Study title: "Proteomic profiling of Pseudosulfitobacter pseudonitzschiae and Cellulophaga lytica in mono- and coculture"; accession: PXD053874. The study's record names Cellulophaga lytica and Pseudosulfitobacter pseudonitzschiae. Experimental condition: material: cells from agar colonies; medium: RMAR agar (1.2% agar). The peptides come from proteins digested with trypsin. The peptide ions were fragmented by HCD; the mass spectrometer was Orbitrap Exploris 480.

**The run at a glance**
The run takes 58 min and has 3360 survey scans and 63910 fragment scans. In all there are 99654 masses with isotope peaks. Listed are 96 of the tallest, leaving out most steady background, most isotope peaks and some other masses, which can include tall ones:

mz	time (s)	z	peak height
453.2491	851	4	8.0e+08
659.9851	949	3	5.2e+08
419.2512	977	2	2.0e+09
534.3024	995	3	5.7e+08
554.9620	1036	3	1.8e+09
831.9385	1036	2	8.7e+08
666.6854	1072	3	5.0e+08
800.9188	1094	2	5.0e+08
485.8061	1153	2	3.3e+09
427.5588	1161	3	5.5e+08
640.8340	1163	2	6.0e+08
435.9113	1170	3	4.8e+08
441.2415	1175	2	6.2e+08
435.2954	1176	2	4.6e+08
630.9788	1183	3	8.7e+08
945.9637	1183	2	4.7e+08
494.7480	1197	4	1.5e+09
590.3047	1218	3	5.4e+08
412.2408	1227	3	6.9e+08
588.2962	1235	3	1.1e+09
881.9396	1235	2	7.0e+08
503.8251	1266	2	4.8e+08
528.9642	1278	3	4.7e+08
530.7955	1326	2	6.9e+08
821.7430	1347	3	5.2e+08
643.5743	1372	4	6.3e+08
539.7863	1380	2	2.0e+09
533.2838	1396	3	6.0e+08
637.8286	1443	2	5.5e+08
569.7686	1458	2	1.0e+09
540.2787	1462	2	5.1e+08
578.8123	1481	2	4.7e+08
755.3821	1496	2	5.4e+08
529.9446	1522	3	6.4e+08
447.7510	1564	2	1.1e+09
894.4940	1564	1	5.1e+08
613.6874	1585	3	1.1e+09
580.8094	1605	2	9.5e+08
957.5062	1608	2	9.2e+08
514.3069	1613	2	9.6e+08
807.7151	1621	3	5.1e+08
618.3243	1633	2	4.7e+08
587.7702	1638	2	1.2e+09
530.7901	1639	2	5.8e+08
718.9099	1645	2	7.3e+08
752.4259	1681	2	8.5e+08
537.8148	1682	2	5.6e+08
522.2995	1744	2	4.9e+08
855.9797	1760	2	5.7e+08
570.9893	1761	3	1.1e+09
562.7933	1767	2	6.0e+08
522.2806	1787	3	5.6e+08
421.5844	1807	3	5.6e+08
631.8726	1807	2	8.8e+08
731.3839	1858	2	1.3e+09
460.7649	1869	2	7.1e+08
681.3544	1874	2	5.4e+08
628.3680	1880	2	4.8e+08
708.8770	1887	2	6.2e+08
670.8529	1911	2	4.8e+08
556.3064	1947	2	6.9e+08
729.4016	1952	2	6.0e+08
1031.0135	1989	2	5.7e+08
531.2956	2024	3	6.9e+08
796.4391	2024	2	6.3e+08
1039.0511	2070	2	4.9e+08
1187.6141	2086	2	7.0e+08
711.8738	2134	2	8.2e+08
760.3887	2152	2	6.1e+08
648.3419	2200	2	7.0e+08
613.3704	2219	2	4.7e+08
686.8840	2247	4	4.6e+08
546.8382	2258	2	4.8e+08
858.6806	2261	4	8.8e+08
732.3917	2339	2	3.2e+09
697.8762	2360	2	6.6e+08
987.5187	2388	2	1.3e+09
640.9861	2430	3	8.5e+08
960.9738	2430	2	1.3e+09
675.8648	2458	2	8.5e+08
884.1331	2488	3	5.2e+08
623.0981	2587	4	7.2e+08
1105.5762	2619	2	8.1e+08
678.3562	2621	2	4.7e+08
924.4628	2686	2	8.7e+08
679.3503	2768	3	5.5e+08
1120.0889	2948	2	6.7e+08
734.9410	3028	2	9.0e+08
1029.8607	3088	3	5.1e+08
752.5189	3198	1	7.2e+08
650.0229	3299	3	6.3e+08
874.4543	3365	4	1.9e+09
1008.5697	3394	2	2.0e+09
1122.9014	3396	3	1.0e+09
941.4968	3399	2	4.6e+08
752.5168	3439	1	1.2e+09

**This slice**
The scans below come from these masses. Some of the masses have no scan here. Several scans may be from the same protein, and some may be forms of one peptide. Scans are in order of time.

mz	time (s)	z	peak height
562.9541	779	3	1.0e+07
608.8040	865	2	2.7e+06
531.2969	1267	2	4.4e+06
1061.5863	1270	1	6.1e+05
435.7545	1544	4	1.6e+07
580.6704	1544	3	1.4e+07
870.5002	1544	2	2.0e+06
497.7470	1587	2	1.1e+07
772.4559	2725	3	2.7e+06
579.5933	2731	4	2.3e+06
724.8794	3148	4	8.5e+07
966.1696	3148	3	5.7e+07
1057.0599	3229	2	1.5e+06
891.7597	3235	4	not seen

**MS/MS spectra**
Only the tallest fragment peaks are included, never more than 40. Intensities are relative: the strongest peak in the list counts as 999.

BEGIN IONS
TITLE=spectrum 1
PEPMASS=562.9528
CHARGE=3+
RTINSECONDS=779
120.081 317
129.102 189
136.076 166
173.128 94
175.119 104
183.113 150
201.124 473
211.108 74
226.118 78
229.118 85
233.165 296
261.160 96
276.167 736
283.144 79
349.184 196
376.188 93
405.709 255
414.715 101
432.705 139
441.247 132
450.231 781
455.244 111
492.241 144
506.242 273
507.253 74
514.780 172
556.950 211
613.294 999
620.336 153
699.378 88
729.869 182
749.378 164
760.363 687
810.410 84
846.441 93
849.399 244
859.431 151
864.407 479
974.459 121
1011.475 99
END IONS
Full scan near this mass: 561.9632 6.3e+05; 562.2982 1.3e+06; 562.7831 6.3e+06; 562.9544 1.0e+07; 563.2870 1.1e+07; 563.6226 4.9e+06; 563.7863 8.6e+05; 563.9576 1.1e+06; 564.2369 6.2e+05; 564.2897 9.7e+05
Possible sequences:
1. EVNKNKDVFYTSSR (high)
From: Aspartate kinase (Celly_1737, F0RBD9)
What each peak is:
613.294 → y5+
450.231 → y4+
760.363 → y6+
201.124 → a2+
120.081 → immonium F
405.709 → b7-H2O++
556.950 → precursor-H2O+++
349.184 → y3+
729.869 → y12++
136.076 → immonium Y
859.431 → y7+
974.459 → y8+
455.244 → b8-H2O++
175.119 → y1+
414.715 → b7++
229.118 → b2+
810.410 → b7-H2O+
211.108 → b2-H2O+
Probable second peptide in the scan: LFDEKTDTR/2 at m/z 562.78, with b2+ 261.160, y2+ 276.167, b3+ 376.188, y4+ 492.241, y5+ 620.336, y6+ 749.378, b7+ 849.399, y7+ 864.407, y8+ 1011.475

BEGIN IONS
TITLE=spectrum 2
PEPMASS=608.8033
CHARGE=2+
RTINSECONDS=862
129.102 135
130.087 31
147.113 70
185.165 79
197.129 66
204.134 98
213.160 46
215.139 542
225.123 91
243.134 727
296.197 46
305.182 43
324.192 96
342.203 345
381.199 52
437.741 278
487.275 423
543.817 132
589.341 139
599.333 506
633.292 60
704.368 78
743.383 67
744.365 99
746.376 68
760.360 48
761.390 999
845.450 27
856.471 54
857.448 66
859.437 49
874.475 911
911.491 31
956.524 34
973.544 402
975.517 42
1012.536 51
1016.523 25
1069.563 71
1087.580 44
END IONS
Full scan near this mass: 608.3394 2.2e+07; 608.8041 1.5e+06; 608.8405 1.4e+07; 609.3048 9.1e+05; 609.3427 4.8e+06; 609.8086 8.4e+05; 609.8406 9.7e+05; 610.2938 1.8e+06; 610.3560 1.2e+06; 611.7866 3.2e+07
Possible sequences:
1. NKDVFYTSSR (low)
From: Aspartate kinase (Celly_1737, F0RBD9), if the peptide is right
What each peak is:
859.437 → y7+
760.360 → y6+
Probable second peptide in the scan: ELVIGDRQTGK/2 at m/z 608.34, with y1+ 147.113, y2+ 204.134, b2+ 243.134, y3+ 305.182, b3+ 342.203, y5+ 589.341, y6+ 704.368, y7+ 761.390, y8+ 874.475, b8+ 911.491, y9+ 973.544, b9+ 1012.536, b10+ 1069.563

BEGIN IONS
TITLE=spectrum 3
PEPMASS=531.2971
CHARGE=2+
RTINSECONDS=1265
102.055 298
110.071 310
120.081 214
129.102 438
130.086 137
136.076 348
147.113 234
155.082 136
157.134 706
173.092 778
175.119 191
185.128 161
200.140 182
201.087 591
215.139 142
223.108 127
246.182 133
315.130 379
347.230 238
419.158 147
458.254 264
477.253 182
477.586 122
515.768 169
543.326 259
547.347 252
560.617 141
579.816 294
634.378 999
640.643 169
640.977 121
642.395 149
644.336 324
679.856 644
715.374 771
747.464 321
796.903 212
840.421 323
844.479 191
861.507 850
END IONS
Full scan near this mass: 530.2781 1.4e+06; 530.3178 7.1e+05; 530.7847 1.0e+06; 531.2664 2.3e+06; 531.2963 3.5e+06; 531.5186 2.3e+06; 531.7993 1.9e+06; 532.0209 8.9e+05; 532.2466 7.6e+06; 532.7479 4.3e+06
Possible sequences:
1. AENLSSITVK (high)
From: Aspartate kinase (Celly_1737, F0RBD9)
What each peak is:
634.378 → y6+
861.507 → y8+
173.092 → a2+
201.087 → b2+
129.102 → y1-H2O+
315.130 → b3+
747.464 → y7+
102.055 → immonium E
547.347 → y5+
347.230 → y3+
147.113 → y1+
844.479 → y8-NH3+
215.139 → int. IT
130.086 → y1-NH3+
246.182 → y2+

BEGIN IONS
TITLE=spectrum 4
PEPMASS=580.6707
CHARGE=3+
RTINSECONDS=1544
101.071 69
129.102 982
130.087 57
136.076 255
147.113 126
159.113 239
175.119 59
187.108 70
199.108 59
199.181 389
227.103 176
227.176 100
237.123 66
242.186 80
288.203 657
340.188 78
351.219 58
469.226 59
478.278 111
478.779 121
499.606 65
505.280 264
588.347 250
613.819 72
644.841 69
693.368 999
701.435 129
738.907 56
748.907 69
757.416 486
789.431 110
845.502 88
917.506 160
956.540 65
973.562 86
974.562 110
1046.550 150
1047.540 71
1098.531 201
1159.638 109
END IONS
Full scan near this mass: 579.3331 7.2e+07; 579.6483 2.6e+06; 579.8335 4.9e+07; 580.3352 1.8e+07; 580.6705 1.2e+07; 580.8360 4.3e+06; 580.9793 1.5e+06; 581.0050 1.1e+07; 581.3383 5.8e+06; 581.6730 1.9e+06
Possible sequences:
1. IIKPEIESELGKDIR (high)
From: Aspartate kinase (Celly_1737, F0RBD9)
What each peak is:
693.368 → y12++
288.203 → y2+
757.416 → y13++
199.181 → a2+
505.280 → y13+++
588.347 → y5+
227.103 → int. PE
917.506 → y8+
1046.550 → y9+
701.435 → y6+
1159.638 → y10+
227.176 → b2+
242.186 → int. IK
340.188 → int. PEI
748.907 → y13-NH3++
644.841 → y11++
199.108 → int. PE-CO
175.119 → y1+
469.226 → int. PEIE
351.219 → y6++

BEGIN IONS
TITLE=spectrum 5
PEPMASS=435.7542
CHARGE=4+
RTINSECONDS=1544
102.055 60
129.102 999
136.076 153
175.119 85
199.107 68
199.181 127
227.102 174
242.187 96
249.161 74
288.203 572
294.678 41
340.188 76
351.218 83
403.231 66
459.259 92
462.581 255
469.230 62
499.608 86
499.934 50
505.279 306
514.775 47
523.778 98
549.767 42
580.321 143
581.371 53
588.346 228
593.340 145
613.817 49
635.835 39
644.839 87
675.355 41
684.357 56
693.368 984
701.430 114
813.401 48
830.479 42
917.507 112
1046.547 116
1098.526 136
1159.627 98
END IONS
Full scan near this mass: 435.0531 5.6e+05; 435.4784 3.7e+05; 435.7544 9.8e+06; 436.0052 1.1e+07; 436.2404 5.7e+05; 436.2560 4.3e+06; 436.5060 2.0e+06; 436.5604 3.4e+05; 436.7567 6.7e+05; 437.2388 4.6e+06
The same neutral mass as scan 4, at another charge and at about the same time. Shared peaks include scan 4's y6+, y6++, y8+, y9+, y10+, y11++, y12++ and y13+++.
Possible sequences:
1. IIKPEIESELGKDIR (high)
From: Aspartate kinase (Celly_1737, F0RBD9)
What each peak is:
693.368 → y12++
288.203 → y2+
505.279 → y13+++
462.581 → y12+++
588.346 → y5+
227.102 → int. PE
580.321 → y10++
199.181 → a2+
1046.547 → y9+
701.430 → y6+
917.507 → y8+
523.778 → y9++
1159.627 → y10+
242.187 → int. IK
459.259 → y8++
644.839 → y11++
175.119 → y1+
351.218 → y6++
340.188 → int. PEI
199.107 → int. PE-CO
403.231 → y3+
469.230 → int. PEIE
102.055 → immonium E
684.357 → y12-H2O++
581.371 → b5+
514.775 → y9-H2O++
830.479 → y7+
294.678 → y5++
635.835 → y11-H2O++

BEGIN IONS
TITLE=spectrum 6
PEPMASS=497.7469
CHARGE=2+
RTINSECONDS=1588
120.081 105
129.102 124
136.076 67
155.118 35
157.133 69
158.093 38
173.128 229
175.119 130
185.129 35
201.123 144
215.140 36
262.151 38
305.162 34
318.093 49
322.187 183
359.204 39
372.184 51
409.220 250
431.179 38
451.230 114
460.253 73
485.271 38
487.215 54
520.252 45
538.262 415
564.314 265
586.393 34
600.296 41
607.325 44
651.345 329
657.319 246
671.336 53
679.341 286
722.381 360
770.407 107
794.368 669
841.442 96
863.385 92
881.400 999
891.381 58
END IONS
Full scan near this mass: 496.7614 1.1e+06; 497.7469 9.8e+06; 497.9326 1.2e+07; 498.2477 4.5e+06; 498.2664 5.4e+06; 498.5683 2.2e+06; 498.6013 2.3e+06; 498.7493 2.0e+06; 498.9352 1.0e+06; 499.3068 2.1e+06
Possible sequences:
1. LSDDLEFR (high)
From: Aspartate kinase (Celly_1737, F0RBD9)
What each peak is:
881.400 → y7+
794.368 → y6+
679.341 → y5+
564.314 → y4+
173.128 → a2+
322.187 → y2+
201.123 → b2+
175.119 → y1+
451.230 → y3+
120.081 → immonium F
863.385 → y7-H2O+
318.093 → int. SDD
158.093 → y1-NH3+
431.179 → b4+
305.162 → y2-NH3+

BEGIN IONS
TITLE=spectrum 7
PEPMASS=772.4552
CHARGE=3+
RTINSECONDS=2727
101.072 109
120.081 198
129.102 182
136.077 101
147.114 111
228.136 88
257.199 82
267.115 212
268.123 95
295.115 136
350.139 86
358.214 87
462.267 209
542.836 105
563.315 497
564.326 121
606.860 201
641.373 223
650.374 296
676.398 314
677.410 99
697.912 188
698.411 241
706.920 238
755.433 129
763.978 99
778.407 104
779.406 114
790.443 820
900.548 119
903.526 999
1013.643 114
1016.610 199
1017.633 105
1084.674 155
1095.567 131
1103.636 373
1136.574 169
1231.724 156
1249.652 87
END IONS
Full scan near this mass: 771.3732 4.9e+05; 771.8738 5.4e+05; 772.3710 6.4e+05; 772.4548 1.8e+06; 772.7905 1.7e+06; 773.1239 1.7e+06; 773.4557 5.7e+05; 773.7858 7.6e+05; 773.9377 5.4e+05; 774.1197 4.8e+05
Possible sequences:
1. KKPFLQSALAQSIINLTSLSR (high)
From: Aspartate kinase (Celly_1737, F0RBD9)
What each peak is:
903.526 → y8+
790.443 → y7+
563.315 → y5+
1103.636 → y10+
676.398 → y6+
650.374 → b12++
698.411 → b13-NH3++
706.920 → b13++
641.373 → b12-H2O++
462.267 → y4+
606.860 → b11++
1016.610 → y9+
120.081 → immonium F
697.912 → b13-H2O++
129.102 → b2++
101.072 → immonium Q
542.836 → b10++
228.136 → int. IN
358.214 → int. PFL
257.199 → b2+

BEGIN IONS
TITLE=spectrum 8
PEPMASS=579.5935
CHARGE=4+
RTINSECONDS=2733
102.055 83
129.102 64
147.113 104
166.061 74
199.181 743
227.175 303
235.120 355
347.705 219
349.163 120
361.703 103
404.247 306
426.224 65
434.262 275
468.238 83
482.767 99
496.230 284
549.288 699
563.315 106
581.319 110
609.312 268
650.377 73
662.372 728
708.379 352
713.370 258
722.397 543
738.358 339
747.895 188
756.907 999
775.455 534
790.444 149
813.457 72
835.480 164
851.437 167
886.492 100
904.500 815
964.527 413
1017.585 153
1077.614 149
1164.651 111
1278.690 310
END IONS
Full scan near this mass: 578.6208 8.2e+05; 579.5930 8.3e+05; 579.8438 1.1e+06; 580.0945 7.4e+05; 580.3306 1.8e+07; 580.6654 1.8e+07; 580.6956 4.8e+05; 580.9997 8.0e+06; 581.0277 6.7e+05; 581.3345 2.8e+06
Same neutral mass as scan 7, in a different charge state and at about the same time. The peaks in common include that scan's b2++, b12++, y5+ and y7+.
Possible sequences:
1. KKPFLQSALAQSIINLTSLSR (low)
From: Aspartate kinase (Celly_1737, F0RBD9), if the peptide is right
What each peak is:
790.444 → y7+
563.315 → y5+
886.492 → y8-NH3+
650.377 → b12++
129.102 → b2++
Probable second peptide in the scan: ILPHNFIELIDSSIK/3 at m/z 580.33, with y1+ 147.113, b2+ 227.175, y4+ 434.262, y5+ 549.288, y6+ 662.372, b6+ 722.397, y7+ 775.455, b7+ 835.480, y8+ 904.500, b8+ 964.527, y9+ 1017.585, b9+ 1077.614, y10+ 1164.651, y11+ 1278.690

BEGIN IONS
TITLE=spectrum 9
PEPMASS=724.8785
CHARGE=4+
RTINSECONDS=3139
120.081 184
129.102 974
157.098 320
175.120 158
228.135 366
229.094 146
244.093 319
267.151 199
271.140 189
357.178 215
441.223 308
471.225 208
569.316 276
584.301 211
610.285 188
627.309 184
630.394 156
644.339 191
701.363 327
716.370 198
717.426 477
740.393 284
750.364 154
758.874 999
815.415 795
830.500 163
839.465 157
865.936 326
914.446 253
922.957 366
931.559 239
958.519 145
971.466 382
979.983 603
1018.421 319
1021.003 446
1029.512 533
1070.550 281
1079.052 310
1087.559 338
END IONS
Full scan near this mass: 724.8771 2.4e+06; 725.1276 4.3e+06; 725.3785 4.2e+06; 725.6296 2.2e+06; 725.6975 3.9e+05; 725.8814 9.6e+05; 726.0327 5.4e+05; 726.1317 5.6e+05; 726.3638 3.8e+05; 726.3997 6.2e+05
Possible sequences:
1. GVNELNIVVNNTLDNTVEELFKHER (high)
From: Aspartate kinase (Celly_1737, F0RBD9)
What each peak is:
758.874 → y12++
129.102 → a2+
815.415 → y13++
979.983 → y16++
1029.512 → y17++
1021.003 → y17-NH3++
971.466 → y16-NH3++
922.957 → y15++
228.135 → int. LN
1087.559 → y8+
701.363 → y11++
865.936 → y14++
157.098 → b2+
244.093 → int. NE
1079.052 → y18++
441.223 → y3+
740.393 → b7+
1070.550 → y18-NH3++
569.316 → y4+
914.446 → y15-NH3++
357.178 → int. NEL
644.339 → y10++
271.140 → b3+
610.285 → b6-NH3+
627.309 → b6+
120.081 → immonium F
175.120 → y1+
839.465 → b8+
750.364 → y12-NH3++
229.094 → int. NN
958.519 → y7+

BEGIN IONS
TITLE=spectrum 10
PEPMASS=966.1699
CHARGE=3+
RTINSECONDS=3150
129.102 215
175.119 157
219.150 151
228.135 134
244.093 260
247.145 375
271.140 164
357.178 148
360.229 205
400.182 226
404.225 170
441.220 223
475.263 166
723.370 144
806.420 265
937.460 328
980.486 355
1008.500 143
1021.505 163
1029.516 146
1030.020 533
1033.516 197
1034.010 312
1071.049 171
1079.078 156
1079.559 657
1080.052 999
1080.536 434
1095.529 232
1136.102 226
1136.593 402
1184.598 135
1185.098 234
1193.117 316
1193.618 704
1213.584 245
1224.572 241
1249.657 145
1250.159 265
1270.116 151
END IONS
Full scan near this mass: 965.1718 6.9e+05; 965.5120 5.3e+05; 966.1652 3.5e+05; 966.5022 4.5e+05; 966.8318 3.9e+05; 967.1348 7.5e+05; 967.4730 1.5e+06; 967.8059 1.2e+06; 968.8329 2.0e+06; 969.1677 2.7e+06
The same neutral mass as scan 9, at another charge and at about the same time. The peaks in common include scan 9's b3+, y1+, y3+ and y17++.
Possible sequences:
1. GVNELNIVVNNTLDNTVEELFKHER (low)
From: Aspartate kinase (Celly_1737, F0RBD9), if the peptide is right
What each peak is:
400.182 → b4+
441.220 → y3+
129.102 → a2+
271.140 → b3+
175.119 → y1+
1029.516 → y17++
1249.657 → b12-H2O+
723.370 → b7-NH3+
Probable second peptide in the scan: QIAEDKMVDLNAFTVESAMSMIAGTAR/3 at m/z 967.14, with y4+ 404.225, y5+ 475.263, y8+ 806.420, y9+ 937.460, y10+ 1008.500, y11+ 1095.529, y12+ 1224.572

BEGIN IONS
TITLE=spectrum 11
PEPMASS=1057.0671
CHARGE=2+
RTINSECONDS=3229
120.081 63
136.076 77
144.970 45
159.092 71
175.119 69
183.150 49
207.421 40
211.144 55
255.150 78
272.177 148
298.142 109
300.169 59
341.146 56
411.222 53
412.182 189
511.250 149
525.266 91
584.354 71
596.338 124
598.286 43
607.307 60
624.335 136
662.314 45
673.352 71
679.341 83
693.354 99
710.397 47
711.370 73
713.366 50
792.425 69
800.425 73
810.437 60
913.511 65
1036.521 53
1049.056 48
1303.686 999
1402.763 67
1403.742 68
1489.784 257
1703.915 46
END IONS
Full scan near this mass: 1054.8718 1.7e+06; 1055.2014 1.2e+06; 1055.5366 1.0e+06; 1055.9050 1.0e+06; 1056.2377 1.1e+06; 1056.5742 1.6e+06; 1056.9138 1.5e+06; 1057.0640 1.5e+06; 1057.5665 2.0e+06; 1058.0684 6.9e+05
Possible sequences:
1. LPAENVSVPGIYYFIFQR (high)
From: Aspartate kinase (Celly_1737, F0RBD9)
What each peak is:
1303.686 → y10+
1489.784 → y12+
412.182 → int. PAEN
511.250 → int. PAENV
624.335 → b6+
596.338 → a6+
298.142 → int. PAE
693.354 → b7-H2O+
525.266 → b5+
136.076 → immonium Y
711.370 → b7+
175.119 → y1+
792.425 → b8-H2O+
1402.763 → y11+
120.081 → immonium F
607.307 → b6-NH3+
810.437 → b8+
211.144 → b2+
1036.521 → y7+
411.222 → b4+
183.150 → a2+
710.397 → y5+
598.286 → int. PAENVS

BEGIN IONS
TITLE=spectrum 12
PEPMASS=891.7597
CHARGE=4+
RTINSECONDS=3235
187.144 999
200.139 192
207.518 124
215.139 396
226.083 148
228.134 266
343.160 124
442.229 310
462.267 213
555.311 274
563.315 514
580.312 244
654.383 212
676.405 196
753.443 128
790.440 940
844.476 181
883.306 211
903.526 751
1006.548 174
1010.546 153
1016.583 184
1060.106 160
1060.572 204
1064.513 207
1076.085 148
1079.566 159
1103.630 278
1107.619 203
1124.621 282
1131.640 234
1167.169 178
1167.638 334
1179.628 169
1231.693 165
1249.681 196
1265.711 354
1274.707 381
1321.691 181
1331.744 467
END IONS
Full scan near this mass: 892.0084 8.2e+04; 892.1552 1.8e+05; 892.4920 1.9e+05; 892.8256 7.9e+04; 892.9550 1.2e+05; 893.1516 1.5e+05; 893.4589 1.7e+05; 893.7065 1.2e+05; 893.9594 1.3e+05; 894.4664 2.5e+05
Compared with scan 7, the neutral mass is about 1248.67 Da heavier. Recurring here: scan 7's y4+, y5+, y6+, y7+, y8+ and y10+. Shifted by that mass, divided by the ion's charge: scan 7's b2++ to 753.443 (b13++ here), b10++ to 1167.169 (b21++ here), b12++ to 1274.707 (b23++ here).
Possible sequences:
1. TISSVVEEYIKKKPFLQSALAQSIINLTSLSR (fairly high)
From: Aspartate kinase (Celly_1737, F0RBD9)
What each peak is:
187.144 → a2+
790.440 → y7+
903.526 → y8+
563.315 → y5+
215.139 → b2+
1274.707 → b23++
1265.711 → b23-H2O++
1103.630 → y10+
228.134 → int. IN
1131.640 → b20++
462.267 → y4+
676.405 → y6+
1249.681 → b11+
200.139 → int. IN-CO
1167.169 → b21++
1231.693 → y11+
753.443 → b13++

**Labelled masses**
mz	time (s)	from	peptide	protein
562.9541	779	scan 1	EVNKNKDVFYTSSR	Aspartate kinase (F0RBD9)
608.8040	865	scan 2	NKDVFYTSSR (uncertain)	Aspartate kinase (F0RBD9), if the peptide is right
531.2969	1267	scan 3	AENLSSITVK	Aspartate kinase (F0RBD9)
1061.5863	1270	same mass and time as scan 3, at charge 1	AENLSSITVK	Aspartate kinase (F0RBD9)
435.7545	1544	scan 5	IIKPEIESELGKDIR	Aspartate kinase (F0RBD9)
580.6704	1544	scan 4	IIKPEIESELGKDIR	Aspartate kinase (F0RBD9)
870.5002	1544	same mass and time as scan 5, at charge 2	IIKPEIESELGKDIR	Aspartate kinase (F0RBD9)
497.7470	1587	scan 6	LSDDLEFR	Aspartate kinase (F0RBD9)
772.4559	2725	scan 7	KKPFLQSALAQSIINLTSLSR	Aspartate kinase (F0RBD9)
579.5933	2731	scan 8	KKPFLQSALAQSIINLTSLSR (uncertain)	Aspartate kinase (F0RBD9), if the peptide is right
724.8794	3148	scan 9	GVNELNIVVNNTLDNTVEELFKHER	Aspartate kinase (F0RBD9)
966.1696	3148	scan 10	GVNELNIVVNNTLDNTVEELFKHER (uncertain)	Aspartate kinase (F0RBD9), if the peptide is right
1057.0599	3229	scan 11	LPAENVSVPGIYYFIFQR	Aspartate kinase (F0RBD9)
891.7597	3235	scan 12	TISSVVEEYIKKKPFLQSALAQSIINLTSLSR	Aspartate kinase (F0RBD9)

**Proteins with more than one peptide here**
- Scans 1, 3, 4, 5, 6, 7, 9, 11 and 12: 8 peptides of Aspartate kinase (Celly_1737, F0RBD9). These scans cover residues 3-49, 60-67, 109-147 and 152-179 of its 219 residues. Scans 2, 8 and 10 may belong here too.